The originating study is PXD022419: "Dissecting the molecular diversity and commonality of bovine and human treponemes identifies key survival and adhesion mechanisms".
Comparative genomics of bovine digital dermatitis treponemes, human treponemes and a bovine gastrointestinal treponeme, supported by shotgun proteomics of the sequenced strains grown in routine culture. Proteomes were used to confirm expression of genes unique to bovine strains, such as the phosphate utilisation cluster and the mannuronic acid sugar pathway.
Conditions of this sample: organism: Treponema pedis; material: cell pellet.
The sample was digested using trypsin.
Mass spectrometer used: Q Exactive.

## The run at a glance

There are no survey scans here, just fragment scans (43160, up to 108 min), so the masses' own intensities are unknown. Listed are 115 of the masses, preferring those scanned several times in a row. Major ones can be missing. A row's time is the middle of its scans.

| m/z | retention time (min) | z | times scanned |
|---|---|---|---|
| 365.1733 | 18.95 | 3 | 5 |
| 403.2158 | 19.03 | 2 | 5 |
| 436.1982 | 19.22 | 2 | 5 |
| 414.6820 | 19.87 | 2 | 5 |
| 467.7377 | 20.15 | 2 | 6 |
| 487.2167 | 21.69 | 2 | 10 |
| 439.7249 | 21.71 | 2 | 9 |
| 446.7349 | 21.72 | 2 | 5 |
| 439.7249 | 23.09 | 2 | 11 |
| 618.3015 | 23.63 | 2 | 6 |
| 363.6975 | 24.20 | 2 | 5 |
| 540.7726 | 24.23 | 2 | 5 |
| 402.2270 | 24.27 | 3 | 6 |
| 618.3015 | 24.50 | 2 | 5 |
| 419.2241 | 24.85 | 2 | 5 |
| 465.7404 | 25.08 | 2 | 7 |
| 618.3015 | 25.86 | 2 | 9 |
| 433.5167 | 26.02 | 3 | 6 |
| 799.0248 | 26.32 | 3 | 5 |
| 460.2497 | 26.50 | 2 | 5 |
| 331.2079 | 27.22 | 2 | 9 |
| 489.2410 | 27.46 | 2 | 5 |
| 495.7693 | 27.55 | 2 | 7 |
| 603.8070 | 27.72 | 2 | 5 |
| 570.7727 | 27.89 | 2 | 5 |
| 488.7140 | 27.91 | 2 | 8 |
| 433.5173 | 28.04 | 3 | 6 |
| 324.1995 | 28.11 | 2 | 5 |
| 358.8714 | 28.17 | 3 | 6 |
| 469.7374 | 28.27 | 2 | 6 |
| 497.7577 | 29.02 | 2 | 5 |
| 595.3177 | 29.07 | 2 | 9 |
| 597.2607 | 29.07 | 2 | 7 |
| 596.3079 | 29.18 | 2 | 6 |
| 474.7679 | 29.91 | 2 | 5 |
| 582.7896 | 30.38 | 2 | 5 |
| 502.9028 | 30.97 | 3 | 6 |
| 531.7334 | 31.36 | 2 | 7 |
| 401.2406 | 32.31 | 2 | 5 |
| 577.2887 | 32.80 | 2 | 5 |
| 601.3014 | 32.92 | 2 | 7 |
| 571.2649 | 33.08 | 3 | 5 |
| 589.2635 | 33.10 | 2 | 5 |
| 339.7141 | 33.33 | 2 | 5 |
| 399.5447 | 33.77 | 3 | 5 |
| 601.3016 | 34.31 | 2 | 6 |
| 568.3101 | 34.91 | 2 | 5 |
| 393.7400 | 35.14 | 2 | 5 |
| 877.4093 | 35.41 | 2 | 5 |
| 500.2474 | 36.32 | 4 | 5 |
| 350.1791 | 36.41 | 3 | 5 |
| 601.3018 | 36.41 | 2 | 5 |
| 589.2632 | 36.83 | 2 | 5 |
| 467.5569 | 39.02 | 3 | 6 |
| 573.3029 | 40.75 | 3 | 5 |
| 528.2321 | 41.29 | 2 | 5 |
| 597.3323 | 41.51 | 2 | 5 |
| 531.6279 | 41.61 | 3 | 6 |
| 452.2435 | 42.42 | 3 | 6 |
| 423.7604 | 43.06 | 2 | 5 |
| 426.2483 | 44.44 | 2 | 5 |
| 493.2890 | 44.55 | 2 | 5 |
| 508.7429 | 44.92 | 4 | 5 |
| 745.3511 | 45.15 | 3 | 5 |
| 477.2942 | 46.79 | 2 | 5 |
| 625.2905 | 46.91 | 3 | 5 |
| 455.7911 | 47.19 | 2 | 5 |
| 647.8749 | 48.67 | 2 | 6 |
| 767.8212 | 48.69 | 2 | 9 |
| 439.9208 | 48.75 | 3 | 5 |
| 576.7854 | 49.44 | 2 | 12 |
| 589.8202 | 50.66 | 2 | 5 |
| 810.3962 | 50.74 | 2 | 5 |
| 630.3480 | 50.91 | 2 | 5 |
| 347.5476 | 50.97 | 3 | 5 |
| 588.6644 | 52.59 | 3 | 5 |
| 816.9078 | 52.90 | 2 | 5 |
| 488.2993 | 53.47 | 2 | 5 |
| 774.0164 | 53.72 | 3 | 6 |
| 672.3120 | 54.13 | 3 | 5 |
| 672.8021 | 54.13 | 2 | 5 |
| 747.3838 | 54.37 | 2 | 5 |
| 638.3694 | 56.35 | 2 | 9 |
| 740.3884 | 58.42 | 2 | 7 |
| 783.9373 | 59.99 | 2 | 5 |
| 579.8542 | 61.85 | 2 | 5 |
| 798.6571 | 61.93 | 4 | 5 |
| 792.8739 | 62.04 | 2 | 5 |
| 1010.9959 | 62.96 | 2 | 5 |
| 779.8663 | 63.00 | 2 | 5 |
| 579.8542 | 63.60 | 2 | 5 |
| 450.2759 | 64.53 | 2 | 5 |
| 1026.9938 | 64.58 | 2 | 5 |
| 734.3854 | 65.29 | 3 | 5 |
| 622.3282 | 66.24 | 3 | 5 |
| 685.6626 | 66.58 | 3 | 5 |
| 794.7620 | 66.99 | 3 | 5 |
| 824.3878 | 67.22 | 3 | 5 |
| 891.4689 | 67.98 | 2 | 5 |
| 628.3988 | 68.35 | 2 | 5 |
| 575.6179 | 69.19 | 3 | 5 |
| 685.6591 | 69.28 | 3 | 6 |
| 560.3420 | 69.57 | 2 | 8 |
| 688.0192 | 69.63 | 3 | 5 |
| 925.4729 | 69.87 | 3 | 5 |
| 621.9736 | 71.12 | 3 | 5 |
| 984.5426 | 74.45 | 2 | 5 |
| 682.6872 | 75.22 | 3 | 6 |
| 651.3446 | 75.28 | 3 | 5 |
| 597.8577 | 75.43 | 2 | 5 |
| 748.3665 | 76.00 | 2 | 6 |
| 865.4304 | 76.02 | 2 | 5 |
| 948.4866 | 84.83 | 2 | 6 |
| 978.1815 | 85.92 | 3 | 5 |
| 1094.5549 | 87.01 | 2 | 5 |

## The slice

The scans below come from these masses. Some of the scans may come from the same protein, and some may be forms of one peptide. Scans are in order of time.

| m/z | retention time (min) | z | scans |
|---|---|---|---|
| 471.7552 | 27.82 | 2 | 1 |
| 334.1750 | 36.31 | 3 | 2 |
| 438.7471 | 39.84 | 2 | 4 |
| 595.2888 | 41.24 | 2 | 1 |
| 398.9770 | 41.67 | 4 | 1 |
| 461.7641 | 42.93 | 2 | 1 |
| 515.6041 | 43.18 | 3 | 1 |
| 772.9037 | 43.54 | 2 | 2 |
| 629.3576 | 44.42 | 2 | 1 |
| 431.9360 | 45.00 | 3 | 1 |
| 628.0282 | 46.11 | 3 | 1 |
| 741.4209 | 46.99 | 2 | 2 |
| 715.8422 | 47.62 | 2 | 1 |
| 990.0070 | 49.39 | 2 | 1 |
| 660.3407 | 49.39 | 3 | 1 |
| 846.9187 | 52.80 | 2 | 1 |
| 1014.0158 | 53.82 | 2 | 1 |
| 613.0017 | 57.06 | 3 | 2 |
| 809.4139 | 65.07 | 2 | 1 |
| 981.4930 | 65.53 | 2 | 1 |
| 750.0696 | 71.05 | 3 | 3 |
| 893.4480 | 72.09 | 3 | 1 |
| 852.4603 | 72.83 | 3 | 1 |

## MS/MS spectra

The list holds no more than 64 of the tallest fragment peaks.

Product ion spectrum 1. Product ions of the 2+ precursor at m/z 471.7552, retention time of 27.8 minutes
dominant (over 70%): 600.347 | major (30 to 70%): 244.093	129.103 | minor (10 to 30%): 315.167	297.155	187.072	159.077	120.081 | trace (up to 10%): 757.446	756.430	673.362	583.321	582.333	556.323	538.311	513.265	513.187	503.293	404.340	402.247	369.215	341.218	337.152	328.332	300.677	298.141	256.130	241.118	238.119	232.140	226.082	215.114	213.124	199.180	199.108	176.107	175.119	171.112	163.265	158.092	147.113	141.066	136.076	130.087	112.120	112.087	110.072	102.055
Peptide: GEGVPTGIGR (prob. 0.99)
Peak assignments:
102.06,immonium E
112.09,immonium R-NH3
158.09,y1-NH3
159.08,a2
171.11,internal-GI
175.12,y1
187.07,b2
199.11,internal-PT
215.11,y2-NH3
226.08,b3-H2O
232.14,y2
238.12,internal-PTG-H2O
244.09,b3
256.13,internal-PTG
300.68,y6^2
369.22,internal-PTGI
402.25,y4
503.29,y5
582.33,y6-H2O
583.32,y6-NH3
600.35,y6
756.43,y8

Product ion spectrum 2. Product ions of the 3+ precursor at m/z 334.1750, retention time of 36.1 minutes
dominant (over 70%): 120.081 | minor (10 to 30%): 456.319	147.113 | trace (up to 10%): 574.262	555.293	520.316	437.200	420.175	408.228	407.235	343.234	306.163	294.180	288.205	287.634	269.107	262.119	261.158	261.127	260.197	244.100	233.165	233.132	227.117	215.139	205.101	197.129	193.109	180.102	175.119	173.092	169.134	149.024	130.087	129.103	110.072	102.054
Peptide: AEILHMMR (prob. 0.90)
Peak assignments:
110.07,immonium H
173.09,a2
175.12,y1
287.63,y4^2
306.16,y2
420.18,y3-NH3
437.20,y3
574.26,y4

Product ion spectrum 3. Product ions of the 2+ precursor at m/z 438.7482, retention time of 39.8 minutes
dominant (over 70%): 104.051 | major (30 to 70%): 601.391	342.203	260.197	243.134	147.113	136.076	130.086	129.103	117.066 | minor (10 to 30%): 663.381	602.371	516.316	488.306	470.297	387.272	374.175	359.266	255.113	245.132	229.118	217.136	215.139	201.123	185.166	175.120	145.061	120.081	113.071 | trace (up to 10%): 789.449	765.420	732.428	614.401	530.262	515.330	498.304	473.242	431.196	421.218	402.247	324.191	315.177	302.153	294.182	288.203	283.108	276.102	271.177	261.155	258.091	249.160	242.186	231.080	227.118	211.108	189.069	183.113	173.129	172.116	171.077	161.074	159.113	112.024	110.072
Peptide: SGMLEVIK (prob. 0.99)
Peak assignments:
104.05,immonium M
117.07,a2
129.10,y1-H2O
130.09,y1-NH3
145.06,b2
147.11,y1
161.07,internal-GM-CO
189.07,internal-GM
201.12,internal-EV-CO
211.11,internal-EV-H2O
215.14,internal-LE-CO
217.14,internal-ML-CO
229.12,internal-EV
242.19,y2-H2O
243.13,internal-LE
245.13,internal-ML
258.09,b3-H2O
260.20,y2
276.10,b3
302.15,internal-GML
324.19,internal-LEV-H2O
342.20,internal-LEV
359.27,y3
374.18,internal-MLE
431.20,internal-GMLE
470.30,y4-H2O
473.24,internal-MLEV
488.31,y4
601.39,y5
732.43,y6
789.45,y7

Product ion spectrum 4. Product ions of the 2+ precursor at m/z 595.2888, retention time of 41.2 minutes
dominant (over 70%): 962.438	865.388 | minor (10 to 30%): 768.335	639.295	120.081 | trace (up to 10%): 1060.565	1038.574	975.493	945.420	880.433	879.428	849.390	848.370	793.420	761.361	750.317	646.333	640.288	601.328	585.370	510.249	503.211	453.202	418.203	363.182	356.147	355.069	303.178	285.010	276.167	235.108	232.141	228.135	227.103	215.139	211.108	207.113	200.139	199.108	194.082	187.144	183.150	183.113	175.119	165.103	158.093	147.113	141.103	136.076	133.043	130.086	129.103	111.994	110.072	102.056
Peptide: LNPPEEFMGR (prob. 0.99)
Peak assignments:
102.06,immonium E
120.08,immonium F
158.09,y1-NH3
175.12,y1
199.11,internal-PE-CO
200.14,a2
211.11,b2-NH3
227.10,internal-PE
228.14,b2
232.14,y2
356.15,internal-PEE
363.18,y3
453.20,internal-PPEE
503.21,internal-PEEF
510.25,y4
639.30,y5
750.32,y6-H2O
768.34,y6
848.37,y7-NH3
865.39,y7
945.42,y8-NH3
962.44,y8

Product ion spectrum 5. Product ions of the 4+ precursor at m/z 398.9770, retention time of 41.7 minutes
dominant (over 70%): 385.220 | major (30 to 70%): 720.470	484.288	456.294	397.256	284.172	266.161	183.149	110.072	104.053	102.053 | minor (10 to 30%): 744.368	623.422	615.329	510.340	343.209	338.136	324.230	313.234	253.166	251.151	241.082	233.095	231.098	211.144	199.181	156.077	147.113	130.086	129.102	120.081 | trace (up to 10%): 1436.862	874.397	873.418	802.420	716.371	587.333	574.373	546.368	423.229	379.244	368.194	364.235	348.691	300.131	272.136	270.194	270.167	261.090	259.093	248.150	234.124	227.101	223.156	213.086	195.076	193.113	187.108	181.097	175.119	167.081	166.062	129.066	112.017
Peptide: IRDVMEEPLIIHK (prob. 0.99)
Peak assignments:
104.05,immonium M
110.07,immonium H
129.10,y1-H2O
130.09,y1-NH3
147.11,y1
183.15,internal-PL-CO
193.11,b3^2
211.14,internal-PL
223.16,internal-IH-CO
227.10,internal-EP
231.10,internal-EE-CO
233.10,internal-ME-CO
241.08,internal-EE-H2O
251.15,internal-IH
253.17,b2-NH3
259.09,internal-EE
261.09,internal-ME
266.16,y2-H2O
270.19,b2
272.14,internal-RD
284.17,y2
324.23,internal-PLI
364.24,internal-IIH
368.19,b3-NH3
379.24,y3-H2O
385.22,b3
397.26,y3
456.29,a4
484.29,b4
510.34,y4
574.37,internal-PLIIH
587.33,a5
615.33,b5
623.42,y5
720.47,y6
744.37,b6
873.42,b7

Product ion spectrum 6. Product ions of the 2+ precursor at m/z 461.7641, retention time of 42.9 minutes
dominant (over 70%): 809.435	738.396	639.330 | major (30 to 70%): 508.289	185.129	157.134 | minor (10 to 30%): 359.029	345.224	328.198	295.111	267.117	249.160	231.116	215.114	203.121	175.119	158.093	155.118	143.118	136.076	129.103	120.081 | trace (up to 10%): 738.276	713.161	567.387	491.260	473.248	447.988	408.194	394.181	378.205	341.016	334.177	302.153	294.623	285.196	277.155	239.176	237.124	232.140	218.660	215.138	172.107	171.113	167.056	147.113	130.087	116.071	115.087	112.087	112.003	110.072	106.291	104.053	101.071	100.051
Peptide: IAVMYLGR (prob. 0.99)
Peak assignments:
104.05,immonium M
112.09,immonium R-NH3
136.08,immonium Y
143.12,internal-AV-CO
157.13,a2
158.09,y1-NH3
171.11,internal-AV
175.12,y1
185.13,b2
203.12,internal-VM-CO
215.11,y2-NH3
231.12,internal-VM
232.14,y2
249.16,internal-YL-CO
267.12,internal-MY-CO
277.16,internal-YL
295.11,internal-MY
302.15,internal-AVM
328.20,y3-NH3
334.18,internal-YLG
345.22,y3
394.18,internal-VMY
408.19,internal-MYL
491.26,y4-NH3
508.29,y4
639.33,y5
738.40,y6
809.44,y7

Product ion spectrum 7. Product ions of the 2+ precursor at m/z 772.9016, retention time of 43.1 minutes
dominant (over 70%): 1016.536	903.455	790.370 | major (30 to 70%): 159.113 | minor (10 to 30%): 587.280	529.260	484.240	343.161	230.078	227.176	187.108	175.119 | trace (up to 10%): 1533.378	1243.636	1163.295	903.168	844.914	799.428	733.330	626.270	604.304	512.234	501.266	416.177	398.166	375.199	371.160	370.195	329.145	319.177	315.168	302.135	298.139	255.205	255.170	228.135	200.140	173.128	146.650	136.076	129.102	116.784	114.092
Peptide: SVDNLIIGEQTAER (prob. 0.99)
Peak assignments:
159.11,a2
175.12,y1
187.11,b2
200.14,internal-NL-CO
227.18,internal-LI
228.14,internal-NL
230.08,internal-DN
302.14,b3
329.15,internal-VDN
343.16,internal-DNL
375.20,y3
398.17,b4-H2O
416.18,b4
501.27,a5
512.23,b5-NH3
529.26,b5
587.28,y5-NH3
604.30,y5
790.37,y7
903.46,y8
1016.54,y9

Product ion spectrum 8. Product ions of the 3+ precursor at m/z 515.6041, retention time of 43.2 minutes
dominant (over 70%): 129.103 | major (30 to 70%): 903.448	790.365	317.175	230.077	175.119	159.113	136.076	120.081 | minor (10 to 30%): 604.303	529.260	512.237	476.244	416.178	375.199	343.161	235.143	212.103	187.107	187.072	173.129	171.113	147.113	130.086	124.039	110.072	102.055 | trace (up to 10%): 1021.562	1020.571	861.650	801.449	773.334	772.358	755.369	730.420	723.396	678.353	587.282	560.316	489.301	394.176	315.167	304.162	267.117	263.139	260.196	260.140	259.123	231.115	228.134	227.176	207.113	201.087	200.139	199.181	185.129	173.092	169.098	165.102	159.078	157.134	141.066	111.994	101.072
Same neutral mass as scan 7, at another charge and at about the same time. The peaks in common include that scan's b2, b4, b5, y1, y3, y5, y7 and y8.
Peptide: SVDNLIIGEQTAER (prob. 0.99)
Peak assignments:
101.07,immonium Q
102.06,immonium E
159.11,a2
169.10,b2-H2O
175.12,y1
187.11,b2
304.16,y2
343.16,internal-DNL
375.20,y3
416.18,b4
476.24,y4
512.24,b5-NH3
529.26,b5
587.28,y5-NH3
604.30,y5
772.36,y7-H2O
773.33,y7-NH3
790.37,y7
903.45,y8

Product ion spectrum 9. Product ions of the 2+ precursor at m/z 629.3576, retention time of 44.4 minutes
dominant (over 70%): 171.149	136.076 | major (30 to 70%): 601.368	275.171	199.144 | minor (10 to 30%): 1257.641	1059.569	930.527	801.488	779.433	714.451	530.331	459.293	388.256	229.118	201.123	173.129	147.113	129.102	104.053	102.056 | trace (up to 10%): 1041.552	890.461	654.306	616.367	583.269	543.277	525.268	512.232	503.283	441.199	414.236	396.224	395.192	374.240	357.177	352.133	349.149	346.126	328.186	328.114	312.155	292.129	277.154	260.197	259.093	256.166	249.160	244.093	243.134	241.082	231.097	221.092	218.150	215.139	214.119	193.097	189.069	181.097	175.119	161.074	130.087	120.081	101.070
Peptide: VVEESLAAAIGAK (prob. 0.99)
Peak assignments:
102.06,immonium E
129.10,y1-H2O
130.09,y1-NH3
147.11,y1
171.15,a2
199.14,b2
201.12,y2-NH3
214.12,internal-AAA
218.15,y2
229.12,internal-VE
231.10,internal-EE-CO
241.08,internal-EE-H2O
256.17,internal-LAA
259.09,internal-EE
275.17,y3
328.11,internal-EES-H2O
328.19,b3
346.13,internal-EES
388.26,y4
459.29,y5
530.33,y6
601.37,y7
714.45,y8
801.49,y9
930.53,y10
1041.55,y11-H2O
1059.57,y11
Probable second peptide in the scan: MGYQYIENLK (2+), giving b2 189.07, y2 260.20, b3 352.13, y3 374.24, y4 503.28, y5 616.37, y6 779.43

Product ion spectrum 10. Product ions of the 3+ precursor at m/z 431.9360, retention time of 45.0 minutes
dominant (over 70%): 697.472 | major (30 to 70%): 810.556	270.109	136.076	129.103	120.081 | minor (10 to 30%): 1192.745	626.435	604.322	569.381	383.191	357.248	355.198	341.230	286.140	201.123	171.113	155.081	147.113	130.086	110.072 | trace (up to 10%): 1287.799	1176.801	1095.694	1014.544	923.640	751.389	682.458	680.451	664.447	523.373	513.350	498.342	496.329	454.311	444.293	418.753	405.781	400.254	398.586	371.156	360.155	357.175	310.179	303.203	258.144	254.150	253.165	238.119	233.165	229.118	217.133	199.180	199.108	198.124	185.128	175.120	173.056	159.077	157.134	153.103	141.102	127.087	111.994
Peptide: TPGDIIAIRPLK (prob. 0.99)
Peak assignments:
127.09,internal-PG-CO
129.10,y1-H2O
130.09,y1-NH3
147.11,y1
155.08,internal-PG
157.13,internal-IA-CO
171.11,a2
173.06,internal-GD
185.13,internal-IA
199.11,b2
201.12,internal-DI-CO
229.12,internal-DI
238.12,b3-H2O
270.11,internal-PGD
286.14,internal-GDI
341.23,internal-AIR
357.25,y3
371.16,b4
383.19,internal-PGDI
405.78,y7^2
454.31,internal-IAIR
496.33,y4-NH3
513.35,y4
626.44,y5
680.45,y6-NH3
697.47,y6
810.56,y7
923.64,y8
1095.69,y10
1192.75,y11

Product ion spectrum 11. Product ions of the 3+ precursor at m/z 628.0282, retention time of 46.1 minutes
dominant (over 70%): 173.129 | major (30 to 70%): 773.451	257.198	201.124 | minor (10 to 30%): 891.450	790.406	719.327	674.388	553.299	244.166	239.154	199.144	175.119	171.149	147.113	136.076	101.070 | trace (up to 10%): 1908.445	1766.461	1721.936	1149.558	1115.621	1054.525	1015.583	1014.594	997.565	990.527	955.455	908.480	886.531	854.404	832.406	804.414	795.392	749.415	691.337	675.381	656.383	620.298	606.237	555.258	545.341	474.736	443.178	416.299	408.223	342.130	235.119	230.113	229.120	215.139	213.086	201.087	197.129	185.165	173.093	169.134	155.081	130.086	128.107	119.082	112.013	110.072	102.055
Peptide: EALKEPVTQIVEEIKR (prob. 0.99)
Peak assignments:
101.07,immonium Q
102.06,a1
173.09,a2
175.12,y1
201.09,b2
416.30,y3
545.34,y4
553.30,b5-H2O
656.38,y11^2
674.39,y5
749.42,b7-H2O
773.45,y6
886.53,y7
997.57,y8-NH3
1014.59,y8
Probable second peptide in the scan: TVVTGIEM(ox)FNK (2+), giving y1 147.11, b2 201.12, y3 408.22, y4 555.26, y7 854.40, y8 955.46, y9 1054.53

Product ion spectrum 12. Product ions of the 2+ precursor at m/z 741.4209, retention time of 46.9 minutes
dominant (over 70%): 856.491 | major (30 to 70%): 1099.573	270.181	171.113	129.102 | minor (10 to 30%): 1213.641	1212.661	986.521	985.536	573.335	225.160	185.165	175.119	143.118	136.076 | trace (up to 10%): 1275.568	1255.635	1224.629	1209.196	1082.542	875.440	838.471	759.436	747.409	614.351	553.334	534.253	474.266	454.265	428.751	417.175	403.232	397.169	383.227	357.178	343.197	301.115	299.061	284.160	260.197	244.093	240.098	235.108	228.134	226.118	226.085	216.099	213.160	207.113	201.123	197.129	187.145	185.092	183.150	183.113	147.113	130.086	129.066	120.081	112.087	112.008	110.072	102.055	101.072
Peptide: GIVINEPSVVAVER (prob. 0.99)
Peak assignments:
102.06,immonium E
112.09,immonium R-NH3
143.12,a2
171.11,b2
175.12,y1
185.09,internal-PS
185.17,internal-IV-CO
213.16,internal-IV
216.10,internal-NE-CO
226.09,internal-NE-H2O
228.13,internal-IN
244.09,internal-NE
270.18,b3
284.16,internal-PSV
357.18,internal-INE
383.23,internal-PSVV
403.23,y3
428.75,y8^2
454.27,internal-PSVVA
474.27,y4
553.33,internal-PSVVAV
573.34,y5
759.44,y7
856.49,y8
985.54,y9
1082.54,y10-NH3
1099.57,y10
1212.66,y11

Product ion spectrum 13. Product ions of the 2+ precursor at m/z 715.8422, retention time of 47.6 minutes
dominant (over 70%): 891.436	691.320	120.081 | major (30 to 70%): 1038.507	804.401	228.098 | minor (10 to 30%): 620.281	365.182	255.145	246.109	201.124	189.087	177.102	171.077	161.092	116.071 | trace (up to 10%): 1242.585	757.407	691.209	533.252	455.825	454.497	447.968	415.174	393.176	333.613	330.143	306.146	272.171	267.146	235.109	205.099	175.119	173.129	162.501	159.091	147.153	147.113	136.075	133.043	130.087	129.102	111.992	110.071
Peptide: STGFFSIASTC(cam)PR (prob. 0.99)
Peak assignments:
120.08,immonium F
133.04,immonium C(cam)
161.09,a2
171.08,b2-H2O
173.13,internal-SI-CO
175.12,y1
177.10,internal-GF-CO
189.09,b2
201.12,internal-SI
205.10,internal-GF
228.10,b3-H2O
235.11,internal-FS
246.11,b3
255.15,y2-NH3
272.17,y2
306.15,internal-TGF
365.18,a4
393.18,b4
415.17,y3-NH3
533.25,y4
620.28,y5
691.32,y6
804.40,y7
891.44,y8
1038.51,y9
1242.59,y11

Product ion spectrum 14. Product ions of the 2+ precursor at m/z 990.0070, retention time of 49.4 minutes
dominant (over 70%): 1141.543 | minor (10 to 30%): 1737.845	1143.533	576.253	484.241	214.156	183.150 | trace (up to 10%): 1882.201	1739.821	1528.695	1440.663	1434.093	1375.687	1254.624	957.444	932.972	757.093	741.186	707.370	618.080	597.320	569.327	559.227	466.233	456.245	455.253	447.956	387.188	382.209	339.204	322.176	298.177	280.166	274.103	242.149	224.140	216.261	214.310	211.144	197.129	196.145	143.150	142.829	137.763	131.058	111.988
Peptide: QLPISGEIPSPANVPSGC(cam)R (prob. 0.90)
Peak assignments:
183.15,internal-LP-CO
197.13,internal-VP
211.14,internal-LP
214.16,a2
224.14,b2-H2O
242.15,b2
274.10,internal-SGE
280.17,internal-PIS-H2O
298.18,internal-PIS
322.18,b3-NH3
339.20,b3
382.21,internal-PANV
387.19,internal-ISGE
484.24,internal-PISGE
559.23,y5-NH3
576.25,y5
597.32,internal-PISGEI
707.37,b7-H2O
957.44,y9
1141.54,y11
1254.62,y12
1440.66,y14
1737.85,y17

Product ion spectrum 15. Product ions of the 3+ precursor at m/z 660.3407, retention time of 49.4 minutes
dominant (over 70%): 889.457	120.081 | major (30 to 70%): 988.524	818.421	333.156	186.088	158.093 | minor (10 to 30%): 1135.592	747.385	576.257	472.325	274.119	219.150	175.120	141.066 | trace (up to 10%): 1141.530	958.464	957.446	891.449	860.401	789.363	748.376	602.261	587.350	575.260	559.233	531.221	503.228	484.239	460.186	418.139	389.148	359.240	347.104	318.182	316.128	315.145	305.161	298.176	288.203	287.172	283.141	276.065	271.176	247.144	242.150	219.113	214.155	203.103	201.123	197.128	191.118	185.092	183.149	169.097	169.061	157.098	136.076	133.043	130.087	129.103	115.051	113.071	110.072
The same neutral mass as scan 14, in a different charge state and at about the same time. Shared peaks include that scan's b2, y5, y9 and y11.
Peptide: QLPISGEIPSPANVPSGC(cam)R (prob. 0.90)
Peak assignments:
133.04,immonium C(cam)
158.09,y1-NH3
175.12,y1
214.16,a2
242.15,b2
559.23,y5-NH3
576.26,y5
789.36,y7
860.40,y8
957.45,y9
1141.53,y11
Probable second peptide in the scan: NAFVAAC(cam)DLALR (2+), giving b2 186.09, y2 288.20, b3 333.16, y3 359.24, y4 472.33, y5 587.35, y7 818.42, y8 889.46, y9 988.52, y10 1135.59

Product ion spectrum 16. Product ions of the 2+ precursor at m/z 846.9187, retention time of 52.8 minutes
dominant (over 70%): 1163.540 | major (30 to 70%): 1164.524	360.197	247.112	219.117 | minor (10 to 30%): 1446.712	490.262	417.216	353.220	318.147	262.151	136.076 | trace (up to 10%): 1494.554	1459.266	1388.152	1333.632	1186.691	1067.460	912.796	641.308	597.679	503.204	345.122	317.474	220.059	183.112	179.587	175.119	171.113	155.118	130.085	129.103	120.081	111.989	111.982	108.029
Peptide: M(ox)VIGIPSC(cam)ITDVESR (prob. 0.99)
Peak assignments:
171.11,internal-IG
175.12,y1
183.11,b2-CH4SO
219.12,a2
247.11,b2
262.15,y2
345.12,internal-PSC(cam)
353.22,b4-CH4SO
360.20,b3
417.22,b4
490.26,y4
1163.54,y10
1333.63,y12
1446.71,y13

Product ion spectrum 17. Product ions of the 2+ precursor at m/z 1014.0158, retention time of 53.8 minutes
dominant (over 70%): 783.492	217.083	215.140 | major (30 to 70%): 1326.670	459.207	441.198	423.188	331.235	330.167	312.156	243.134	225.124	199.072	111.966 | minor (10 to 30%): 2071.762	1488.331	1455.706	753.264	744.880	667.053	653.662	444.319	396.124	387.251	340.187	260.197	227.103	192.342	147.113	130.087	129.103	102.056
Peptide: EISELEGENENPELIALK (prob. 0.99)
Peak assignments:
102.06,a1
129.10,y1-H2O
130.09,y1-NH3
147.11,y1
199.07,internal-SE-H2O
215.14,a2
217.08,internal-SE
225.12,b2-H2O
227.10,internal-PE
243.13,b2
260.20,y2
312.16,b3-H2O
330.17,b3
331.24,y3
340.19,internal-PEL
441.20,b4-H2O
444.32,y4
459.21,b4
783.49,y7
1326.67,y12
1455.71,y13

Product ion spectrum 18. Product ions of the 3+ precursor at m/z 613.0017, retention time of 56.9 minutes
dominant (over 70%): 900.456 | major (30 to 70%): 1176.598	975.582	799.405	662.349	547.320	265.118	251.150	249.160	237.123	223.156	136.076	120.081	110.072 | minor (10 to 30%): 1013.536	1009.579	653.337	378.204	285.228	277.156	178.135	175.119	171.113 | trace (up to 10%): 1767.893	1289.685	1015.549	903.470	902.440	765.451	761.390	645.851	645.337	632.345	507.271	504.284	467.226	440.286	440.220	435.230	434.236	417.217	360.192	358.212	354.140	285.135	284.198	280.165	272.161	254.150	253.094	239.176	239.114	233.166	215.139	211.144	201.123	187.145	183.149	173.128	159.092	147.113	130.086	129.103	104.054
Peptide: LGLTYLYITHDLSTAR (prob. 0.99)
Peak assignments:
110.07,immonium H
136.08,immonium Y
171.11,b2
173.13,internal-LS-CO
175.12,y1
187.15,internal-LT-CO
201.12,internal-LS
215.14,internal-LT
237.12,internal-TY-CO
239.11,internal-TH
249.16,internal-YL-CO
253.09,internal-HD
254.15,internal-GLT-H2O
265.12,internal-TY
272.16,internal-GLT
277.16,internal-YL
284.20,b3
354.14,internal-THD
360.19,internal-LTY-H2O
378.20,internal-LTY
434.24,y4
440.22,internal-YLY
467.23,internal-ITHD
507.27,y9^2
547.32,y5
645.34,y11^2
662.35,y6
799.41,y7
900.46,y8
1013.54,y9
1176.60,y10
1289.69,y11

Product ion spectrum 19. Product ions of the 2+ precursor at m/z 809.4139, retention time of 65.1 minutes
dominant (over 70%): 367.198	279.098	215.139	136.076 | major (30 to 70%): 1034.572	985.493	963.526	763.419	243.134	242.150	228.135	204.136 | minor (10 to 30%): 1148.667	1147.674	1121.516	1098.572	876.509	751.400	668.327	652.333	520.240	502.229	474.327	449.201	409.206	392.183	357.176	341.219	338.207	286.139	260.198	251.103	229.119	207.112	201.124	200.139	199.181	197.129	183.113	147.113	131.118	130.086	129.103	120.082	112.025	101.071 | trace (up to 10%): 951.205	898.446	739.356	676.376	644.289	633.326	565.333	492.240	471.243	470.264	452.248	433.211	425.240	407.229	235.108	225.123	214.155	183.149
Peptide: YDLQISFVDAVYGK (prob. 0.99)
Peak assignments:
101.07,immonium Q
120.08,immonium F
129.10,y1-H2O
130.09,y1-NH3
136.08,immonium Y
147.11,y1
204.14,y2
251.10,a2
279.10,b2
286.14,internal-VDA
357.18,internal-DLQ
367.20,y3
392.18,b3
433.21,internal-FVDA
449.20,internal-SFVD
470.26,internal-DLQI
502.23,b4-H2O
520.24,b4
633.33,b5
652.33,y6
751.40,y7
985.49,y9

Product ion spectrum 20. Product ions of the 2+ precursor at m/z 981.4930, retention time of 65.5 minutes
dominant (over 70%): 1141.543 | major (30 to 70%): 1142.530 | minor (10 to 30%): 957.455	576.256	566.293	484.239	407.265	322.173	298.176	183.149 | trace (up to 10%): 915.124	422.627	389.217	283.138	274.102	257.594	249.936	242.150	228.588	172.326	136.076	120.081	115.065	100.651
Compared with scan 14, this peptide measures about 17.03 Da lighter. Shared peaks include scan 14's y5, y9 and y11. Shifted by that mass: scan 14's b3 to 322.17.
Peptide: (pyro)-QLPISGEIPSPANVPSGC(cam)R (prob. 0.60)
Peak assignments:
274.10,internal-SGE
283.14,internal-PAN
298.18,internal-PIS
322.17,b3
484.24,internal-PISGE
566.29,internal-PSPANV
576.26,y5
957.46,y9
1141.54,y11

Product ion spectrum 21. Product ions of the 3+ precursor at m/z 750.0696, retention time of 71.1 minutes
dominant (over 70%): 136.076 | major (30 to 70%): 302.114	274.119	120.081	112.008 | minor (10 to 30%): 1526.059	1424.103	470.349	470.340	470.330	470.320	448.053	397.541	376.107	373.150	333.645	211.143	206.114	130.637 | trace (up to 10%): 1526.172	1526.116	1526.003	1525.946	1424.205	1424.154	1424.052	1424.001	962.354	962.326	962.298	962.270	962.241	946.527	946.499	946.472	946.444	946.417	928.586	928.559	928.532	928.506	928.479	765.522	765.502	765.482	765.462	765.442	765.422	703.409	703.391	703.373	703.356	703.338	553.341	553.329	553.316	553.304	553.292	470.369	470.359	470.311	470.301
Peptide: none found

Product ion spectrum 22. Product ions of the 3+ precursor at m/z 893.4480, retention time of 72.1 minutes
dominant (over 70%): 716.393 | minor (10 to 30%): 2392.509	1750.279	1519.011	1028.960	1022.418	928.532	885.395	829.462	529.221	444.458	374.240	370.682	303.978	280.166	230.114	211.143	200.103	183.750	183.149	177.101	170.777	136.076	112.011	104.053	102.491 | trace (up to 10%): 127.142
Peptide: NGEDLYC(cam)AVPISMTQAVLGGEVNIK (prob. 0.90)
Peak assignments:
104.05,immonium M
136.08,immonium Y
183.15,internal-PI-CO
200.10,internal-QA
211.14,internal-PI
374.24,y3
529.22,b5
716.39,y7
829.46,y8
928.53,y9
1022.42,b9

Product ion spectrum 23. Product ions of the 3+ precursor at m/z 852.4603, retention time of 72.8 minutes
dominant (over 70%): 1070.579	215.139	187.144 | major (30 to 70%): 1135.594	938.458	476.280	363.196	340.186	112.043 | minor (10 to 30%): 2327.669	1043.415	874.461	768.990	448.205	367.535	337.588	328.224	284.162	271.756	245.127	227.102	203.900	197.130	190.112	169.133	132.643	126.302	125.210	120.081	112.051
Peptide: TLILNPEIIVADEPVSM(ox)IDLSTR (prob. 0.40); TLILNPELIVADEPVSM(ox)IDLSTR (prob. 0.20)
Peak assignments under the best match:
187.14,a2
197.13,b2-H2O
215.14,b2
284.16,internal-PVS
328.22,b3
340.19,internal-PEI
363.20,y3
476.28,y4
874.46,y8-CH4SO
938.46,y8
1070.58,y10-CH4SO

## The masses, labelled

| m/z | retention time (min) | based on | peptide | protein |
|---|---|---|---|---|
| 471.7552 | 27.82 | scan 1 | GEGVPTGIGR | dnaJ |
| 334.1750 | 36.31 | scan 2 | AEILHMMR | Oligopeptide/dipeptide ABC transporter ATP-binding protein (S5ZQP8) |
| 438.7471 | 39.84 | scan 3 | SGMLEVIK | Oligopeptide/dipeptide ABC transporter ATP-binding protein (S5ZQP8) |
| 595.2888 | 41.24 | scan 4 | LNPPEEFMGR | Oligopeptide/dipeptide ABC transporter ATP-binding protein (S5ZQP8) |
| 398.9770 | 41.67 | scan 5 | IRDVMEEPLIIHK | Oligopeptide/dipeptide ABC transporter ATP-binding protein (S5ZQP8) |
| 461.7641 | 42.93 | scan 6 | IAVMYLGR | Oligopeptide/dipeptide ABC transporter ATP-binding protein (S5ZQP8) |
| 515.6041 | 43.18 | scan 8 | SVDNLIIGEQTAER | mreB |
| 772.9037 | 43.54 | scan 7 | SVDNLIIGEQTAER | mreB |
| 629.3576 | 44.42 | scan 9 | VVEESLAAAIGAK | mreB |
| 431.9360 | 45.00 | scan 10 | TPGDIIAIRPLK | mreB |
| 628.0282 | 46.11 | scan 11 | EALKEPVTQIVEEIKR | mreB |
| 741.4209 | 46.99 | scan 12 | GIVINEPSVVAVER | mreB |
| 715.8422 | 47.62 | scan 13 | STGFFSIASTC(cam)PR | dnaJ |
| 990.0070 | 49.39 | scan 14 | QLPISGEIPSPANVPSGC(cam)R | Oligopeptide/dipeptide ABC transporter ATP-binding protein (S5ZQP8) |
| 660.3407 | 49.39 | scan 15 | QLPISGEIPSPANVPSGC(cam)R | Oligopeptide/dipeptide ABC transporter ATP-binding protein (S5ZQP8) |
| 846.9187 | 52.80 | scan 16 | M(ox)VIGIPSC(cam)ITDVESR | mreB |
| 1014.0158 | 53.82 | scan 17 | EISELEGENENPELIALK | dnaJ |
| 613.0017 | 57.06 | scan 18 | LGLTYLYITHDLSTAR | Oligopeptide/dipeptide ABC transporter ATP-binding protein (S5ZQP8) |
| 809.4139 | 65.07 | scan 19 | YDLQISFVDAVYGK | dnaJ |
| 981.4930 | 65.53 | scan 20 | (pyro)-QLPISGEIPSPANVPSGC(cam)R (uncertain) | Oligopeptide/dipeptide ABC transporter ATP-binding protein (S5ZQP8), if the peptide is right |
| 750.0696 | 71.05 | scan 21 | not assigned | - |
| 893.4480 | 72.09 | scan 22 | NGEDLYC(cam)AVPISMTQAVLGGEVNIK | dnaJ |
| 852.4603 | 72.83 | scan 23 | TLILNPEIIVADEPVSM(ox)IDLSTR (only a guess) | Oligopeptide/dipeptide ABC transporter ATP-binding protein (S5ZQP8), if the peptide is right |

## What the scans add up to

- Scans 1, 13, 17, 19 and 22: 5 peptides of Chaperone protein DnaJ (dnaJ, S5ZPD9, Treponema pedis). These scans cover residues 135-148, 189-201, 275-299, 324-333 and 359-376 of its 379 residues.
- Scans 2, 3, 4, 5, 6, 14, 15 and 18: 7 peptides of Oligopeptide/dipeptide ABC transporter ATP-binding protein (TPE_2510, S5ZQP8, Treponema pedis). These scans cover residues 125-137, 158-167, 208-215, 221-236, 242-249 and 280-306 of its 348 residues. Scans 20 and 23 may belong here too.
- Scans 7, 8, 9, 10, 11, 12 and 16: 6 peptides of Cell shape-determining protein MreB (mreB, S6A8Q9, Treponema pedis). These scans cover residues 28-41, 60-71, 103-117, 133-145, 197-210 and 251-266 of its 344 residues.